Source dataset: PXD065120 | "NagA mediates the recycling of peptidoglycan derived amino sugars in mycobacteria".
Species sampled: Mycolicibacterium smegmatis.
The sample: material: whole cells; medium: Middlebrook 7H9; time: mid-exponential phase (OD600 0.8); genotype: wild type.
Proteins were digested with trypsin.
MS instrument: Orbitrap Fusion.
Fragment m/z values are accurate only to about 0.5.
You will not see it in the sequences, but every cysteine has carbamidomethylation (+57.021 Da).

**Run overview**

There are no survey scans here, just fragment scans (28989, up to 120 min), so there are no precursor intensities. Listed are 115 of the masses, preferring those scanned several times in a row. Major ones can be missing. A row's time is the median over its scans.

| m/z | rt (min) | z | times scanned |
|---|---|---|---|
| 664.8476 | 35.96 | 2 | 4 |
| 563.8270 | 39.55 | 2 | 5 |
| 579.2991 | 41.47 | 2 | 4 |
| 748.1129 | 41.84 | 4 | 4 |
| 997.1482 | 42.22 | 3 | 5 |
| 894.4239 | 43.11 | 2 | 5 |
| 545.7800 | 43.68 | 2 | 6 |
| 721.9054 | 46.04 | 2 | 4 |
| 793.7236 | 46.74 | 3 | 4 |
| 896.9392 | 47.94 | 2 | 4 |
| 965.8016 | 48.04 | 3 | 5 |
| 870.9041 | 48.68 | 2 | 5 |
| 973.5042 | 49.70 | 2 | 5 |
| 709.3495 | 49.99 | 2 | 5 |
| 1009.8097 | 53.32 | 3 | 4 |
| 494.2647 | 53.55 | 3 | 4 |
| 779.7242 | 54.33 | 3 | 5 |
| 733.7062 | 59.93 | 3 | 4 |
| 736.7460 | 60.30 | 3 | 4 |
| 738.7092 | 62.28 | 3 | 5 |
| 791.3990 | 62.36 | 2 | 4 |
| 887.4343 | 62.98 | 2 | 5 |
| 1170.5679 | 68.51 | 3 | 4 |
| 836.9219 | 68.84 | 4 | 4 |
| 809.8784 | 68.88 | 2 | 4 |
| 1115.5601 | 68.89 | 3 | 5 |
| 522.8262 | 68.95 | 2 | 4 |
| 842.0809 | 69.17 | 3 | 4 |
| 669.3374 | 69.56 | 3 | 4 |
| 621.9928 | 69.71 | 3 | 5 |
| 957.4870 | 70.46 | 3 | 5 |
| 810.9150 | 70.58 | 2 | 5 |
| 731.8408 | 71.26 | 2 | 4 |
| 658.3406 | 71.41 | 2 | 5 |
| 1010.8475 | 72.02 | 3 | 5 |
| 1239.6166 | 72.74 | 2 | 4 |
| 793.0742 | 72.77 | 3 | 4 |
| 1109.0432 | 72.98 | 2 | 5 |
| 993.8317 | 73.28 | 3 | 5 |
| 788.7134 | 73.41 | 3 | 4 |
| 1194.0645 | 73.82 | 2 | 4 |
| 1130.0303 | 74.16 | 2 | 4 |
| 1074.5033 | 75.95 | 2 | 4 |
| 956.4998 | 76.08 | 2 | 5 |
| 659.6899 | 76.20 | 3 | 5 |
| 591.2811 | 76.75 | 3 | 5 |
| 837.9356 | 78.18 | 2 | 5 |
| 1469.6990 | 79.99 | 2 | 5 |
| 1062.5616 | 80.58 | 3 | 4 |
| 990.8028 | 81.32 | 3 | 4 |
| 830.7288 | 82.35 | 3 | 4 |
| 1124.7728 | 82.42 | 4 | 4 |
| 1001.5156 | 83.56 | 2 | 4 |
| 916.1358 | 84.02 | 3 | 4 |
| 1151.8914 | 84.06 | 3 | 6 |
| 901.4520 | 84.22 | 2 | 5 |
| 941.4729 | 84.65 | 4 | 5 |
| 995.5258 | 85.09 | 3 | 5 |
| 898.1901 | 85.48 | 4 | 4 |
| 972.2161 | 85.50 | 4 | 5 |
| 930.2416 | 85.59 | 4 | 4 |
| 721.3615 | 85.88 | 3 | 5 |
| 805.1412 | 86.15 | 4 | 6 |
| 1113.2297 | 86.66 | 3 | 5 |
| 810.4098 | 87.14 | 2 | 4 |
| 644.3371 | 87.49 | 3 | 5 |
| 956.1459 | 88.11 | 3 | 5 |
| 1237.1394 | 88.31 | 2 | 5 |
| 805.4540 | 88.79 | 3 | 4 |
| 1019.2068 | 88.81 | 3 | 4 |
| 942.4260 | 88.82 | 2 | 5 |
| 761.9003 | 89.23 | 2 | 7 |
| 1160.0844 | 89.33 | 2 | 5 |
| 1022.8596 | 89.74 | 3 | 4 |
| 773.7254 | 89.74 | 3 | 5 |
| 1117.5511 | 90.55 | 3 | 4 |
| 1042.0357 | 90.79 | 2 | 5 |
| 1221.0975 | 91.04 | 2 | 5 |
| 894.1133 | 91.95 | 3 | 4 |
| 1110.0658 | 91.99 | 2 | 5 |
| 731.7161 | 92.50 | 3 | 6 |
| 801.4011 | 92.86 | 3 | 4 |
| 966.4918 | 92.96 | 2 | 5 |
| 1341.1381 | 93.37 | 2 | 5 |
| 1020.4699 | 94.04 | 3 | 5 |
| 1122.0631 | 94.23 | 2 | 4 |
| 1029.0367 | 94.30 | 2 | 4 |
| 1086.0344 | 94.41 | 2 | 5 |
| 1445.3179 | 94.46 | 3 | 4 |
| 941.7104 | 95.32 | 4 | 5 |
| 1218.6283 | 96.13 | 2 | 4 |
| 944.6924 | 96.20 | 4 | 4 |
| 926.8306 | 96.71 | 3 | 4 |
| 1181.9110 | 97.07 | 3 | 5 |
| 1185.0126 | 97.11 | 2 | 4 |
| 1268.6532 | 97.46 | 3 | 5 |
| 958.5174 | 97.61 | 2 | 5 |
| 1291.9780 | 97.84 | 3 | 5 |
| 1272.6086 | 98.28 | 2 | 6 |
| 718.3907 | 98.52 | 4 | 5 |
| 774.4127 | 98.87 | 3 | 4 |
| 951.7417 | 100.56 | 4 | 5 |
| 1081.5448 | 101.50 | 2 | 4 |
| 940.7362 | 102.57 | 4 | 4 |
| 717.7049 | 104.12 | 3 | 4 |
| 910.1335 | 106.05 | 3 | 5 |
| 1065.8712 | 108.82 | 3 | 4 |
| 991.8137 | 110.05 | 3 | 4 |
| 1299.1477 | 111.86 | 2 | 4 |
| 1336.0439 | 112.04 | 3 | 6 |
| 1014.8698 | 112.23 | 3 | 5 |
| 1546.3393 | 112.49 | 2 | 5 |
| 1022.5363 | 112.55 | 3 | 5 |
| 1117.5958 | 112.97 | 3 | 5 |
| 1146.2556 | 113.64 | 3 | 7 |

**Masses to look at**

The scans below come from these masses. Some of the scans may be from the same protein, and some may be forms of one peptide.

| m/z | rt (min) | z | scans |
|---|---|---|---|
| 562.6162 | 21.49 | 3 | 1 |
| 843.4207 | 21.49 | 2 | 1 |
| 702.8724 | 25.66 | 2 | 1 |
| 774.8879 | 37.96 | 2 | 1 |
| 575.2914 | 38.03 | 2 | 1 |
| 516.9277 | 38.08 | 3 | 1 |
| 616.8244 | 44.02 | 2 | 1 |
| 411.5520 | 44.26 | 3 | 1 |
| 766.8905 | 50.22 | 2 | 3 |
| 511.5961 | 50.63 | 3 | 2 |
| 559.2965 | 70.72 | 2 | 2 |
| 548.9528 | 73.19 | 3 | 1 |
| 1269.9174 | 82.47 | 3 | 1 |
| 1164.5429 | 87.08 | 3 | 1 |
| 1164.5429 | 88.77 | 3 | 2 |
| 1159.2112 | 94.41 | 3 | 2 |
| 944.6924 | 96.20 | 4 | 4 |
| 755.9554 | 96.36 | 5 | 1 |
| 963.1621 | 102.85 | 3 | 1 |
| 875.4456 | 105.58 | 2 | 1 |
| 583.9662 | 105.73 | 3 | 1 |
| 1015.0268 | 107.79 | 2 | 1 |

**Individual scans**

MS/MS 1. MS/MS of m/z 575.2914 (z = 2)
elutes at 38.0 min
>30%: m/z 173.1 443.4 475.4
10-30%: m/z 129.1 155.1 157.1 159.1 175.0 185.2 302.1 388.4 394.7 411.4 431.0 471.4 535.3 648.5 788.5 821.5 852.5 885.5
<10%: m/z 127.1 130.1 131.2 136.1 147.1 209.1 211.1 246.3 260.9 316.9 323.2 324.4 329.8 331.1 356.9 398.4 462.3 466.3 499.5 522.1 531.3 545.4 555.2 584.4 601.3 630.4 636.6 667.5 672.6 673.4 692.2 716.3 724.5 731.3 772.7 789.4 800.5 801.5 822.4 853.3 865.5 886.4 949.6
Assignments: {"y1-H2O": 157.1, "a2": 173.1, "y2": 246.3, "y4": 388.4, "y7 2+": 398.4, "y9 2+": 475.4, "y5": 535.3, "y6": 648.5, "y8": 852.5, "y9": 949.6}
Candidates, best first:
* SIPGM[Oxidation]LM[Oxidation]AAAR [high, 99%]

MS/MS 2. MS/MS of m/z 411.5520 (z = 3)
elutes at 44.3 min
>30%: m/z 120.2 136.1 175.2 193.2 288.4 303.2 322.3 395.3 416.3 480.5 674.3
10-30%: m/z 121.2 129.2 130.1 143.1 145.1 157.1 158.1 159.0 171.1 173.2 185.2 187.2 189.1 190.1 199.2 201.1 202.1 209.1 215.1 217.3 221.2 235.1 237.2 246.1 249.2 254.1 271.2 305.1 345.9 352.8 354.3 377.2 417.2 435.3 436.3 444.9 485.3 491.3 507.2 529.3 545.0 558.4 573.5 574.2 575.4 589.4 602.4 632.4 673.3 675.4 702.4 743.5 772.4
Assignments: {"b2": 145.1, "y1": 175.2, "a3": 246.1, "y4 2+": 288.4, "y5 2+": 345.9, "y6 2+ or b8 2+": 395.3, "y7 2+": 444.9, "y8 2+": 480.5, "y9 2+": 545.0, "y10 2+": 573.5}
Candidates, best first:
* SGEAVVDMLRR [high, 99%]

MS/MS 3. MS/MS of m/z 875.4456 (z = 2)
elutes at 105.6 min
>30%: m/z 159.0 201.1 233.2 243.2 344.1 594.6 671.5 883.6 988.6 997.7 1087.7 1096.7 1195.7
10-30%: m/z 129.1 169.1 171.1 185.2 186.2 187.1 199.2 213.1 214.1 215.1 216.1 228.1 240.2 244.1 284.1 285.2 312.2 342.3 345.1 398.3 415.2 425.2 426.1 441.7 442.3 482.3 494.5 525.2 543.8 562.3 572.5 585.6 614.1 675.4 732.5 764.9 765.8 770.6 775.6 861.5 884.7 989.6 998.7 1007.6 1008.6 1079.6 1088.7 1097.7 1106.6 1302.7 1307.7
Assignments: {"a2": 201.1, "b3-H2O": 312.2, "a4": 415.2, "b4-H2O": 425.2, "y5": 562.3, "b6": 671.5, "y7": 732.5, "y8": 861.5, "y9": 1008.6, "y10": 1079.6, "y12": 1307.7}
Candidates, best first:
* EVTIIDAFEAVGACVR [fairly high, 90%]

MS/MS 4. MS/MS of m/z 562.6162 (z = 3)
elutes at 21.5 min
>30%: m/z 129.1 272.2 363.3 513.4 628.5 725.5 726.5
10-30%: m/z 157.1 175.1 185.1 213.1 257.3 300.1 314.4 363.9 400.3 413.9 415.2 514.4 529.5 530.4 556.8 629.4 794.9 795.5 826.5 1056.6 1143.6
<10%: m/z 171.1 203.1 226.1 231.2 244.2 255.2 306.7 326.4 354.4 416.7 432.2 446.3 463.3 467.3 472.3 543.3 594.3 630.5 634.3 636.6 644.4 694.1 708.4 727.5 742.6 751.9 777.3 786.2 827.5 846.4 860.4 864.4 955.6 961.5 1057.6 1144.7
Assignments: {"a2 or y1-H2O": 157.1, "y1": 175.1, "b2": 185.1, "y2-NH3": 255.2, "y4 2+": 257.3, "y2 or a3": 272.2, "b3": 300.1, "y6 2+": 363.3, "y3": 400.3, "y7 2+": 413.9, "y4": 513.4, "y4 13C": 514.4, "b5": 543.3, "p-H2O 3+": 556.8, "y5": 628.5, "y5 13C": 629.4, "y11 2+": 636.6, "y12 2+": 694.1, "y6": 725.5, "y6 13C": 726.5, "y13-H2O 2+": 742.6, "y14-H2O 2+": 786.2, "y14 2+": 794.9, "y7": 826.5, "y7 13C": 827.5, "b8": 860.4, "y8": 955.6, "b9": 961.5, "y9": 1056.6, "y9 13C": 1057.6, "y10": 1143.6, "y10 13C": 1144.7}
Candidates, best first:
* PSDDKSTETPDIKPR [high, 99%]

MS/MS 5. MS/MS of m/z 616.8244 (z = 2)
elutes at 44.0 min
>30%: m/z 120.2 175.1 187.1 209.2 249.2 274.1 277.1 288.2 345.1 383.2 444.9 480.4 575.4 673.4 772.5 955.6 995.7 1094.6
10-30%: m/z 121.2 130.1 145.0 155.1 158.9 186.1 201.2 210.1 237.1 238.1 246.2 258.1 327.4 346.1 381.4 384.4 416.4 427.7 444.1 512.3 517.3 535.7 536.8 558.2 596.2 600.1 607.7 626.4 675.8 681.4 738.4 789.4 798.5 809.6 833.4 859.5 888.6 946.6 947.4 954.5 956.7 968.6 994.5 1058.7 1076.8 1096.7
Same neutral mass as scan 2, in a different charge state and at about the same time. Recurring here: scan 2's b2, y1, y7 2+ and y8 2+.
Assignments: {"b2": 145.0, "y1": 175.1, "a3": 246.2, "b3": 274.1, "b4": 345.1, "b5": 444.1, "y7 2+": 444.9, "y8 2+": 480.4, "y4": 575.4, "p-H2O 2+": 607.7, "y6": 789.4, "y7": 888.6}
Candidates, best first:
* SGEAVVDMLRR [high, 99%]

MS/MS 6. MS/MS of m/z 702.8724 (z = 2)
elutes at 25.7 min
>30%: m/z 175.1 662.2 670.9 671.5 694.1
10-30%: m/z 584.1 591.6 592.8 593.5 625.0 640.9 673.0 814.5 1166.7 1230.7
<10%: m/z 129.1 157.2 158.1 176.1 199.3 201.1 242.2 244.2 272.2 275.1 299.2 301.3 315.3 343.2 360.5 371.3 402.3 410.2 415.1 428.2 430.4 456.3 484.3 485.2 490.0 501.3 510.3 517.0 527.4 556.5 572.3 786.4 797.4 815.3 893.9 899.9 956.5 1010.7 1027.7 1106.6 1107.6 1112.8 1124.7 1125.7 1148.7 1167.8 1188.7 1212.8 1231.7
Assignments: {"a1": 129.1, "y1-H2O": 157.2, "y1": 175.1, "b4": 430.4, "y4": 591.6, "y11 2+": 625.0, "a7": 671.5, "p-H2O 2+": 694.1, "a8": 786.4, "b8": 814.5, "b8 13C": 815.3, "b11": 1230.7}
Candidates, best first:
* RSGEAVVDM[Oxidation]LRR [high, 99%]

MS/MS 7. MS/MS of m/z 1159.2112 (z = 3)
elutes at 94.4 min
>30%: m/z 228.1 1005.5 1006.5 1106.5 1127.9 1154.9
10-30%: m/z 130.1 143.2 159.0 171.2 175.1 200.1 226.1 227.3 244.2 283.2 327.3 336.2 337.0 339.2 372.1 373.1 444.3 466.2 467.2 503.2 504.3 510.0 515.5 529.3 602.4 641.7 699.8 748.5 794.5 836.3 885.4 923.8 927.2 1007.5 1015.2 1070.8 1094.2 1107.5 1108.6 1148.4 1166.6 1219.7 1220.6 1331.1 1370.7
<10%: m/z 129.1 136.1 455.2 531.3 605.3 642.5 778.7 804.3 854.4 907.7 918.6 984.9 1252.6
Assignments: {"imm W": 159.0, "b2": 171.2, "y1": 175.1, "b3": 228.1, "b6": 531.3, "b7": 602.4, "y6": 748.5, "b9-H2O": 885.4, "y8": 1005.5, "y8 13C": 1006.5, "y9": 1106.5, "y9 13C": 1107.5}
Candidates, best first:
* AVGMGDADWAKPQIGVGSSWNEITPCNMSLQR [fairly high, 90%]

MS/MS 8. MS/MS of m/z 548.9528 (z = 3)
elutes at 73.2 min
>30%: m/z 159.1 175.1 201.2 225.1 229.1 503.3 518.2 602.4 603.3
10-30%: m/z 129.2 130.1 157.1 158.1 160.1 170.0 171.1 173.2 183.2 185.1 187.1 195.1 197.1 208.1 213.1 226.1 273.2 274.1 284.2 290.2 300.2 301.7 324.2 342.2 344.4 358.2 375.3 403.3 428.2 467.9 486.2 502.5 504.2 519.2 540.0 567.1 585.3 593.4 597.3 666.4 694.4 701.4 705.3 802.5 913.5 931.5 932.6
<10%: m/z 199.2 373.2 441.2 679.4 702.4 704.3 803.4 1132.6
Assignments: {"y1-H2O": 157.1, "y1-NH3": 158.1, "y1": 175.1, "a2": 201.2, "b2": 229.1, "y5 2+": 301.7, "b3": 342.2, "y3": 375.3, "y4": 503.3, "y4 13C": 504.2, "y5-NH3": 585.3, "b6-H2O": 597.3, "y5": 602.4, "y5 13C": 603.3, "y6": 701.4, "y6 13C": 702.4, "y7": 802.5, "y7 13C": 803.4, "y8": 931.5, "y8 13C": 932.6}
Candidates, best first:
* EVIADSVETVVQAER [high, 99%]

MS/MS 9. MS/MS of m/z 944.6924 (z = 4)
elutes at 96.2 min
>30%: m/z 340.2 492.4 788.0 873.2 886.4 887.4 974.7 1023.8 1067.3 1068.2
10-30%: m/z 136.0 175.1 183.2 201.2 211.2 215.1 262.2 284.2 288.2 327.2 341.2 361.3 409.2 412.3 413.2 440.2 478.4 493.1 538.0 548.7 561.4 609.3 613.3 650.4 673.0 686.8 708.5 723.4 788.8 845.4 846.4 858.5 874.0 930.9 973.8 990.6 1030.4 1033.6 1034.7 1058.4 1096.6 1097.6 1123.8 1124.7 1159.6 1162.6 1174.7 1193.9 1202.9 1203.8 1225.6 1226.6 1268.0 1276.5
Assignments: {"imm Y": 136.0, "y1": 175.1, "y2": 262.2, "y3": 361.3, "b4": 409.2, "b10 2+": 492.4, "y5": 561.4, "b6": 609.3, "b12 2+": 613.3, "b13 2+": 686.8, "y6": 708.5, "b8": 723.4, "y14 2+": 788.0, "y7": 845.4, "a9": 858.5, "y16 2+": 873.2, "b9": 886.4, "b9 13C": 887.4, "y19 2+ or b30 3+": 1023.8, "y9": 1033.6, "y9 13C": 1034.7, "y20 2+": 1067.3, "b11": 1096.6, "y21 2+": 1123.8, "y10": 1162.6, "y23 2+": 1202.9, "b12": 1225.6, "y24 2+": 1276.5}
Candidates, best first:
* DGVHEAGGYPLEFGTISVSDGISMGHEGMHFSLVSR [high, 99%]

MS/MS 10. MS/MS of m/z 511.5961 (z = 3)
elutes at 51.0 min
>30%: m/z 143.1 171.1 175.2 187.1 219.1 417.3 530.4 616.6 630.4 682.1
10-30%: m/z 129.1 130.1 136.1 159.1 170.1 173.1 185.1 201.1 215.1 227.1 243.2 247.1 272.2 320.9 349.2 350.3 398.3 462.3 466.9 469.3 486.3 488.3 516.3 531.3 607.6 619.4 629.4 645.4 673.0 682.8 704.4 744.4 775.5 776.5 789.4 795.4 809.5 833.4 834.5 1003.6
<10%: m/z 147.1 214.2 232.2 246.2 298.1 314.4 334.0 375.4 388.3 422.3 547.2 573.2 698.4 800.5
Assignments: {"a2": 143.1, "b2": 171.1, "y1": 175.2, "y3": 417.3, "y4": 530.4, "y4 13C": 531.3, "y9 2+": 573.2, "y10 2+": 616.6, "y5": 645.4, "y11 2+": 682.1, "y6": 744.4, "b7": 789.4, "b9": 1003.6}
Candidates, best first:
* GLMSREDVDIIER [high, 99%]

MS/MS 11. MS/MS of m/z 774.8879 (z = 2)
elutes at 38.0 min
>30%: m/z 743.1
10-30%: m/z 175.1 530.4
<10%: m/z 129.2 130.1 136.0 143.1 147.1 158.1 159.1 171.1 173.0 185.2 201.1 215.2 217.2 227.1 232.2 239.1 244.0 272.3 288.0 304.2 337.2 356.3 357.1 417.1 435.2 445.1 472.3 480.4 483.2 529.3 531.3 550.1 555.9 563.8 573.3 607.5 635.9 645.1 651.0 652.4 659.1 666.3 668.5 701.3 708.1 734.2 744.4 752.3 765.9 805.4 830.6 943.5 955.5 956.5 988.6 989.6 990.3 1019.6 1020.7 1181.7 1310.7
Relative to scan 10, the neutral mass is about 15.99 Da heavier. Recurring here: scan 10's y1, y4 and y6. Shifted by that mass: that scan's b7 to 805.4, b9 to 1019.6.
Assignments: {"y1": 175.1, "y2": 304.2, "y4": 530.4, "y4 13C": 531.3, "y10-H2O 2+": 607.5, "y6": 744.4, "p-H2O 2+": 765.9, "b7": 805.4, "y8": 988.6, "y8 13C": 989.6, "b9": 1019.6, "b9 13C": 1020.7}
Candidates, best first:
* GLM[Oxidation]SREDVDIIER [high, 99%]

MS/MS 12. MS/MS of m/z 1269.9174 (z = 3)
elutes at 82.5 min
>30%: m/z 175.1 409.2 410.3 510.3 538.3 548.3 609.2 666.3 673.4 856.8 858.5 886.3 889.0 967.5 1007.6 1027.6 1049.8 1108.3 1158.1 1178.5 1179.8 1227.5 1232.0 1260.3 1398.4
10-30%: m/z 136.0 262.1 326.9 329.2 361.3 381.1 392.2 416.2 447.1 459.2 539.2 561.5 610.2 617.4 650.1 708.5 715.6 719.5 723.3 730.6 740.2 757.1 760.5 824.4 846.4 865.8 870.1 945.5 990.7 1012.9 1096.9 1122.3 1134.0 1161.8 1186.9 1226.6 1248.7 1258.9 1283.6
Relative to scan 9, this peptide measures about 31.99 Da heavier. Shared peaks include that scan's b6, b8, b9, y1, y2, y3, y5 and y6. Moved by the same mass, divided by the ion's charge: that scan's y16 2+ to 889.0.
Assignments: {"imm Y": 136.0, "y1": 175.1, "y2": 262.1, "y3": 361.3, "b4": 409.2, "b4 13C": 410.3, "b5": 538.3, "b5 13C": 539.2, "y5": 561.5, "b6": 609.2, "b6 13C": 610.2, "b7": 666.3, "y6": 708.5, "b8": 723.3, "y13 2+": 760.5, "b17 2+": 865.8, "b9": 886.3, "y16 2+": 889.0, "b20-H2O 2+": 1007.6, "y32 3+": 1134.0, "y10": 1178.5, "y33 3+": 1179.8, "y35 3+": 1232.0, "y24-NH3 2+ or y24-H2O 2+": 1283.6}
Candidates, best first:
* DGVHEAGGYPLEFGTISVSDGISM[Oxidation]GHEGM[Oxidation]HFSLVSR [high, 99%]

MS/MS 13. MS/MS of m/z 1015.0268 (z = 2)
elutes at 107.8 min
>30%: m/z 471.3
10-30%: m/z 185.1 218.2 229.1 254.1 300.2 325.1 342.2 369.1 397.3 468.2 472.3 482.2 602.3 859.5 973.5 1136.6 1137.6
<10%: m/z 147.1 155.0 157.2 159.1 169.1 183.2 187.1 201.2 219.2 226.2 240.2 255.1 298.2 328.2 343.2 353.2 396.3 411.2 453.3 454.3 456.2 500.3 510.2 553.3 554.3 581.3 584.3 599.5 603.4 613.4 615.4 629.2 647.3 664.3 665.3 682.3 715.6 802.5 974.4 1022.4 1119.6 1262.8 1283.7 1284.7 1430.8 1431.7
Assignments: {"y1": 147.1, "a2 or y2-NH3": 201.2, "y2": 218.2, "b2": 229.1, "y3-NH3": 300.2, "b3": 342.2, "y5-H2O": 453.3, "y5": 471.3, "b5-H2O": 482.2, "b5": 500.3, "b6-H2O": 581.3, "y6-H2O": 584.3, "b6": 599.5, "y6": 602.3, "y6 13C": 603.4, "y7": 715.6, "y8": 802.5, "y9": 859.5, "y10": 973.5, "y10 13C": 974.4, "y11-NH3": 1119.6, "y11": 1136.6, "y12": 1283.7, "y12 13C": 1284.7, "y13": 1430.8}
Candidates, best first:
* LDLASVFFYNGSIMPGVAK [high, 99%]

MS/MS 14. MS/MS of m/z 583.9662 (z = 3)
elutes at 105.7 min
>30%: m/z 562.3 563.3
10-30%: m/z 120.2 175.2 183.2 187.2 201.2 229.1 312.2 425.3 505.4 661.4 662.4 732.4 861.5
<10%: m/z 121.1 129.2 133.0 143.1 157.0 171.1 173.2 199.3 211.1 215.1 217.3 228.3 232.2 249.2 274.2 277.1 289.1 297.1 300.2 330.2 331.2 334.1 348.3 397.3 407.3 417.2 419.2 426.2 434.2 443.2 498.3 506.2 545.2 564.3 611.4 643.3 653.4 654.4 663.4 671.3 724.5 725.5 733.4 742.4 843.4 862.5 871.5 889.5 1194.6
Same neutral mass as scan 3, at another charge and at about the same time. The peaks in common include that scan's b6, y5, y7 and y8.
Assignments: {"imm F": 120.2, "y1": 175.2, "a2": 201.2, "b2-H2O": 211.1, "b2": 229.1, "y2": 274.2, "b3-H2O": 312.2, "b3": 330.2, "y3-NH3": 417.2, "b4-H2O": 425.3, "b4-H2O 13C": 426.2, "y3": 434.2, "b4": 443.2, "y4": 505.4, "y4 13C": 506.2, "y5": 562.3, "y5 13C": 563.3, "b6-H2O": 653.4, "y6": 661.4, "y6 13C": 662.4, "b6": 671.3, "b7-H2O": 724.5, "b7-H2O 13C": 725.5, "y7": 732.4, "y7 13C": 733.4, "b7": 742.4, "y8": 861.5, "y8 13C": 862.5, "b8": 889.5, "y11": 1194.6}
Candidates, best first:
* EVTIIDAFEAVGACVR [high, 99%]

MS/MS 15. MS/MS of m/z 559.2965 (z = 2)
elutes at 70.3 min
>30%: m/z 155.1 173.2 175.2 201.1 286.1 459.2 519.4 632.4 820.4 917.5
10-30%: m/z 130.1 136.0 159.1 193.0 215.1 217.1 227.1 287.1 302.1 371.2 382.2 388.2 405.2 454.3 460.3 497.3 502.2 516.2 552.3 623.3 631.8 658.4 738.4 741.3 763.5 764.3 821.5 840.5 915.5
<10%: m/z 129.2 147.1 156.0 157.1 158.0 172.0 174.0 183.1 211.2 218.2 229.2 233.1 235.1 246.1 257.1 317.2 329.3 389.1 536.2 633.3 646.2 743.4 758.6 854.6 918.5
Against scan 1, the neutral mass is about 31.99 Da lighter. The peaks in common include that scan's y2 and y4. Moved by the same mass, divided by the ion's charge: that scan's y8 to 820.4, y9 to 917.5, y9 2+ to 459.2.
Assignments: {"a2": 173.2, "y1": 175.2, "b2-H2O": 183.1, "b2": 201.1, "y2-NH3": 229.2, "y2": 246.1, "y3": 317.2, "y4-NH3": 371.2, "y4": 388.2, "y4 13C": 389.1, "y9 2+": 459.2, "y5": 519.4, "y6": 632.4, "y6 13C": 633.3, "y7": 763.5, "y7 13C": 764.3, "y8": 820.4, "y8 13C": 821.5, "b9-H2O": 854.6, "y9": 917.5, "y9 13C": 918.5}
Candidates, best first:
* SIPGMLMAAAR [high, 99%]

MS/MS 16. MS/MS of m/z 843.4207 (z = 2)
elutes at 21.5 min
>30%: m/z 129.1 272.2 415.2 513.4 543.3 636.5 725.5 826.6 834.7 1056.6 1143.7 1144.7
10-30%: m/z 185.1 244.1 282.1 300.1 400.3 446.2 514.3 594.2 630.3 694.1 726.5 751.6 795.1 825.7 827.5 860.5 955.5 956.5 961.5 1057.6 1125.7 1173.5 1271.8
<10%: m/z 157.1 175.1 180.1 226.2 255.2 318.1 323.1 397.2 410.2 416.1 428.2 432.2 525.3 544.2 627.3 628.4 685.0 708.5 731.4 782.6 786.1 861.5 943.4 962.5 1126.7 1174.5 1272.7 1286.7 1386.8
Same neutral mass as scan 4, in a different charge state and at about the same time. The peaks in common include that scan's y6, y7, y8, y9, y10, y11 2+, y12 2+ and y14 2+.
Assignments: {"y1": 175.1, "b2": 185.1, "y2-NH3": 255.2, "y2 or a3": 272.2, "b3-H2O": 282.1, "b3": 300.1, "b4-H2O": 397.2, "y3": 400.3, "b4": 415.2, "b4 13C": 416.1, "y4": 513.4, "y4 13C": 514.3, "b5-H2O": 525.3, "b5": 543.3, "b5 13C": 544.2, "y5": 628.4, "b6": 630.3, "y11 2+": 636.5, "y12-H2O 2+": 685.0, "y12 2+": 694.1, "y6-NH3": 708.5, "y6": 725.5, "y6 13C": 726.5, "b7": 731.4, "y13 2+": 751.6, "y14-H2O 2+": 786.1, "y14 2+": 795.1, "y7": 826.6, "y7 13C": 827.5, "p-H2O 2+": 834.7, "b8": 860.5, "b8 13C": 861.5, "b9-H2O": 943.4, "y8": 955.5, "y8 13C": 956.5, "b9": 961.5, "b9 13C": 962.5, "y9": 1056.6, "y9 13C": 1057.6, "y10-H2O": 1125.7, "y10": 1143.7, "y10 13C": 1144.7, "b11": 1173.5, "b11 13C": 1174.5, "y11": 1271.8, "y11 13C": 1272.7, "b12": 1286.7, "y12": 1386.8}
Candidates, best first:
* PSDDKSTETPDIKPR [high, 99%]

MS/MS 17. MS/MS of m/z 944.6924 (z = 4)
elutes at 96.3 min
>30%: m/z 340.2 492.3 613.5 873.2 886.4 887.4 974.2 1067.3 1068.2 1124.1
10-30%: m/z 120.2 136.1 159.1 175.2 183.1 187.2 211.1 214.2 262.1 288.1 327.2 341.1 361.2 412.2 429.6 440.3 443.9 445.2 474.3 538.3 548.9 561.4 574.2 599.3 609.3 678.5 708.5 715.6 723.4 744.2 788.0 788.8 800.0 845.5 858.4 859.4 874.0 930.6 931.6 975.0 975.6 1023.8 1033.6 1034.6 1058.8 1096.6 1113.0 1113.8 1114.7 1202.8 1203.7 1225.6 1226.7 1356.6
Same precursor as scan 9 and at about the same time. The peaks in common include scan 9's y5, y6, y7, y9, y14 2+, y16 2+, y20 2+ and y23 2+.
Assignments: {"imm F": 120.2, "imm Y": 136.1, "y1": 175.2, "y2": 262.1, "y3": 361.2, "b9 2+": 443.9, "y4": 474.3, "b10 2+": 492.3, "b5": 538.3, "b11 2+": 548.9, "y5": 561.4, "b6": 609.3, "b12 2+": 613.5, "y6": 708.5, "b14 2+": 715.6, "b8": 723.4, "y14 2+": 788.0, "y7": 845.5, "a9": 858.4, "y16 2+": 873.2, "b9": 886.4, "b9 13C": 887.4, "y17 2+": 930.6, "y18 2+": 974.2, "y19 2+ or b30 3+": 1023.8, "y9": 1033.6, "y9 13C": 1034.6, "y20 2+": 1067.3, "b11": 1096.6, "y23 2+": 1202.8, "b12": 1225.6, "b12 13C": 1226.7, "y12": 1356.6}
Candidates, best first:
* DGVHEAGGYPLEFGTISVSDGISMGHEGMHFSLVSR [high, 99%]

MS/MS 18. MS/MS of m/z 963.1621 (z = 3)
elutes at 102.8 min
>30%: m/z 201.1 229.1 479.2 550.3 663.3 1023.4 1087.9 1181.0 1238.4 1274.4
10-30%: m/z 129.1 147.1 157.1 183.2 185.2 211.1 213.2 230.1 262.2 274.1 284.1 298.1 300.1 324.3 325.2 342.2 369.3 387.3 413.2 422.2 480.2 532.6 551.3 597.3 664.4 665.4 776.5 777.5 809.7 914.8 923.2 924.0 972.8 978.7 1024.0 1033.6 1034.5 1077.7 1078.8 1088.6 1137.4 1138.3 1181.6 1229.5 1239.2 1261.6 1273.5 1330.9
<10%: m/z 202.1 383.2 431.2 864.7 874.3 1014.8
Compared with scan 8, the neutral mass is about 1242.63 Da heavier. Recurring here: that scan's b2 and b3. Moved by the same mass, divided by the ion's charge: scan 8's y5 2+ to 923.2 (y17 2+ here).
Assignments: {"y1-H2O": 129.1, "y1": 147.1, "a2": 201.1, "b2-H2O": 211.1, "b2": 229.1, "y2": 262.2, "b3-H2O": 324.3, "b3": 342.2, "b4": 413.2, "y3": 422.2, "y4": 479.2, "y4 13C": 480.2, "y5": 550.3, "y5 13C": 551.3, "b6-H2O": 597.3, "y6": 663.3, "y6 13C": 664.4, "y7": 776.5, "y7 13C": 777.5, "y15 2+": 809.7, "y17 2+": 923.2, "y18 2+": 972.8, "y19 2+": 1023.4, "y10": 1033.6, "y20 2+": 1087.9, "y21 2+": 1137.4, "y22 2+": 1181.0, "y23 2+": 1238.4, "y12": 1261.6, "y24 2+": 1273.5}
Candidates, best first:
* EVIADSVETVVQAERLDGTVLLAGCDK [high, 99%]

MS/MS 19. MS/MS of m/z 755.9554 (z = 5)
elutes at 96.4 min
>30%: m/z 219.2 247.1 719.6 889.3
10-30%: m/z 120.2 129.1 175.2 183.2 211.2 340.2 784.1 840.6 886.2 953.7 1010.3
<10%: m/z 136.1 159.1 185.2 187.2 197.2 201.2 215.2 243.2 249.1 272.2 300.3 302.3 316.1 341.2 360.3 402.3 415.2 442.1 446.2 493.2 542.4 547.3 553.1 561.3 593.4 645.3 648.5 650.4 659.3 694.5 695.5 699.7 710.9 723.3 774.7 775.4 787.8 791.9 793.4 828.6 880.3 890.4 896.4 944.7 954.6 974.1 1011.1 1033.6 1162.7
The same neutral mass as scan 9, in a different charge state and at about the same time. Recurring here: that scan's b8, b9, y1, y5, y9 and y10.
Assignments: {"imm F": 120.2, "imm Y": 136.1, "y1": 175.2, "b3": 272.2, "y5": 561.3, "b8": 723.3, "b9": 886.2, "y18 2+": 974.1, "y9": 1033.6, "y10": 1162.7}
Candidates, best first:
* DGVHEAGGYPLEFGTISVSDGISMGHEGMHFSLVSR [fairly high, 90%]

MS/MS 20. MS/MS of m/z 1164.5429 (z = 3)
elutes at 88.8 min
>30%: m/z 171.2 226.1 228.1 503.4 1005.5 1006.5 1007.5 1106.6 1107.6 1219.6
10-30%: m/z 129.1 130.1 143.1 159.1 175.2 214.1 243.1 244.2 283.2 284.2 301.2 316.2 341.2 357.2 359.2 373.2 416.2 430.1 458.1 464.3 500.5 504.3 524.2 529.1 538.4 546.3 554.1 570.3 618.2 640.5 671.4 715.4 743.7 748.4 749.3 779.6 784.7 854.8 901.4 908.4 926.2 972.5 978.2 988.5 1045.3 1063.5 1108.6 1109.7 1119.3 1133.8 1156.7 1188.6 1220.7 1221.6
Against scan 7, the neutral mass is about 16.00 Da heavier. Recurring here: scan 7's b2, b3, y1, y6, y8 and y9. Shifted by that mass: that scan's b7 to 618.2.
Assignments: {"imm W": 159.1, "b2": 171.2, "y1": 175.2, "b3": 228.1, "b4-H2O": 357.2, "y3": 416.2, "y4": 503.4, "y4 13C": 504.3, "b7": 618.2, "b8-H2O": 715.4, "y6": 748.4, "b9-H2O": 901.4, "y7": 908.4, "b10-H2O": 972.5, "y8-NH3": 988.5, "y8": 1005.5, "y8 13C": 1006.5, "b21-H2O 2+": 1063.5, "y9": 1106.6, "y9 13C": 1107.6, "y10": 1219.6, "y10 13C": 1220.7}
Candidates, best first:
* AVGM[Oxidation]GDADWAKPQIGVGSSWNEITPCNMSLQR [fairly high, 90%]

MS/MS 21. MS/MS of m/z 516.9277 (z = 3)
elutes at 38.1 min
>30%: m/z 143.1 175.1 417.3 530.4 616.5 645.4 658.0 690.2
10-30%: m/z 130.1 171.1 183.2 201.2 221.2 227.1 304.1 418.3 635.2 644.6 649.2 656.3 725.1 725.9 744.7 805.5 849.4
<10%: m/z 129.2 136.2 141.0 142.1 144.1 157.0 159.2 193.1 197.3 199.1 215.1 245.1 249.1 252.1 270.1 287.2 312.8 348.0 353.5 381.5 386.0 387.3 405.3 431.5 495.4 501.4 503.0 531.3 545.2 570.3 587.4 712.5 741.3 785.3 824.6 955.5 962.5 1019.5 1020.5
The same neutral mass as scan 11, in a different charge state and at about the same time. Recurring here: scan 11's b7, b9, y1, y2 and y4.
Assignments: {"a2": 143.1, "b2": 171.1, "y1": 175.1, "y2-NH3": 287.2, "y2": 304.1, "b4": 405.3, "y3": 417.3, "y3 13C": 418.3, "b9-H2O 2+": 501.4, "y4": 530.4, "y4 13C": 531.3, "y10 2+": 616.5, "y5": 645.4, "y11 2+": 690.2, "b7": 805.5, "b9": 1019.5, "b9 13C": 1020.5}
Candidates, best first:
* GLM[Oxidation]SREDVDIIER [high, 99%]

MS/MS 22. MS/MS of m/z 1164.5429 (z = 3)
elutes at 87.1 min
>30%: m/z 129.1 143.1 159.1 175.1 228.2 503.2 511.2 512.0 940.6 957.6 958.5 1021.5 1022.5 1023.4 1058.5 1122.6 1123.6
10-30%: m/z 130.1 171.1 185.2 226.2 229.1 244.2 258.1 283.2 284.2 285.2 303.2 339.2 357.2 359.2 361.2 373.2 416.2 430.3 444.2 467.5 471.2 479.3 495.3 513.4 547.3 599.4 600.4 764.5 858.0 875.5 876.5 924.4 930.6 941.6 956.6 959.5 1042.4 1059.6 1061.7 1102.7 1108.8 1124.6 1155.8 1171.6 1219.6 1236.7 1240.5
Same precursor as scan 20, but 2 min earlier. A modification may sit on another residue here, which would move the fragments between the two sites. The peaks in common include that scan's b2, b3, y1 and y4.
Assignments: {"a2": 143.1, "imm W": 159.1, "b2": 171.1, "y1": 175.1, "b3": 228.2, "y2": 303.2, "b4": 359.2, "b5 or y3": 416.2, "y4": 503.2, "y8 2+": 511.2, "y6": 764.5, "y7": 924.4, "y8": 1021.5, "y8 13C": 1022.5, "y9": 1122.6, "y9 13C": 1123.6, "a12": 1171.6}
Candidates, best first:
* AVGMGDADWAKPQIGVGSSWNEITPCNM[Oxidation]SLQR [fairly high, 90%]

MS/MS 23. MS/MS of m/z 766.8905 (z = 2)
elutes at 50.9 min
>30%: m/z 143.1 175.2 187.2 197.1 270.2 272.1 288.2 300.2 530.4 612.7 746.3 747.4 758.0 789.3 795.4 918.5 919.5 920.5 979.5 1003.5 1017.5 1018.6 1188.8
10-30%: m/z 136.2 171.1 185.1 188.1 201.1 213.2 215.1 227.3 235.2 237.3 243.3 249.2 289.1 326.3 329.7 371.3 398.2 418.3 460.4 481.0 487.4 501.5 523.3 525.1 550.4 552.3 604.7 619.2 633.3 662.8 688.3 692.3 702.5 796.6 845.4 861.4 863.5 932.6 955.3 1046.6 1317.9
The same neutral mass as scan 10, at another charge and at about the same time. Recurring here: that scan's b2, b7, b9, y1 and y4.
Assignments: {"a2": 143.1, "b2": 171.1, "y1": 175.2, "b4-H2O": 371.3, "y4": 530.4, "p-H2O 2+": 758.0, "b7": 789.3, "b9": 1003.5}
Candidates, best first:
* GLMSREDVDIIER [fairly high, 90%]

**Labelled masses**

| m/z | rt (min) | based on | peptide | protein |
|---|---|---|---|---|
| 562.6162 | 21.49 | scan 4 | PSDDKSTETPDIKPR | ilvD |
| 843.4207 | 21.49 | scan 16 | PSDDKSTETPDIKPR | ilvD |
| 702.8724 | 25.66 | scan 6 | RSGEAVVDM[Oxidation]LRR | ilvD |
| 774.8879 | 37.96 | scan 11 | GLM[Oxidation]SREDVDIIER | ilvD |
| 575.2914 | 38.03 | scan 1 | SIPGM[Oxidation]LM[Oxidation]AAAR | ilvD |
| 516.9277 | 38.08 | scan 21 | GLM[Oxidation]SREDVDIIER | ilvD |
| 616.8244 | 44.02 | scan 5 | SGEAVVDMLRR | ilvD |
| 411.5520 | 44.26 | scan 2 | SGEAVVDMLRR | ilvD |
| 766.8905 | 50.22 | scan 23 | GLMSREDVDIIER | ilvD |
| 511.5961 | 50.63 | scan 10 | GLMSREDVDIIER | ilvD |
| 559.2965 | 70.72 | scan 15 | SIPGMLMAAAR | ilvD |
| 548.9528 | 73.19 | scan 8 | EVIADSVETVVQAER | ilvD |
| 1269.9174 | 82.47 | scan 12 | DGVHEAGGYPLEFGTISVSDGISM[Oxidation]GHEGM[Oxidation]HFSLVSR | ilvD |
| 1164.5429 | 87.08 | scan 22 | AVGMGDADWAKPQIGVGSSWNEITPCNM[Oxidation]SLQR | ilvD |
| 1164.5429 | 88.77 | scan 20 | AVGM[Oxidation]GDADWAKPQIGVGSSWNEITPCNMSLQR | ilvD |
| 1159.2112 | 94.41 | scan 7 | AVGMGDADWAKPQIGVGSSWNEITPCNMSLQR | ilvD |
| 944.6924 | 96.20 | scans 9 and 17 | DGVHEAGGYPLEFGTISVSDGISMGHEGMHFSLVSR | ilvD |
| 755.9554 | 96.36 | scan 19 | DGVHEAGGYPLEFGTISVSDGISMGHEGMHFSLVSR | ilvD |
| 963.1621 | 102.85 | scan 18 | EVIADSVETVVQAERLDGTVLLAGCDK | ilvD |
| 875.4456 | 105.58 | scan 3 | EVTIIDAFEAVGACVR | ilvD |
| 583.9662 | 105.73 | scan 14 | EVTIIDAFEAVGACVR | ilvD |
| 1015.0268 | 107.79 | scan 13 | LDLASVFFYNGSIMPGVAK | ilvD |

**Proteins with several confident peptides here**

- Scans 1, 2, 3, 4, 5, 6, 7, 8, 9, 10, 11, 12, 13, 14, 15, 16, 17, 18, 19, 20, 21, 22 and 23: 11 peptides of Dihydroxy-acid dehydratase (ilvD, I7FCR6). These scans cover residues 2-16, 35-66, 73-165, 173-201 and 249-260 of its 571 residues.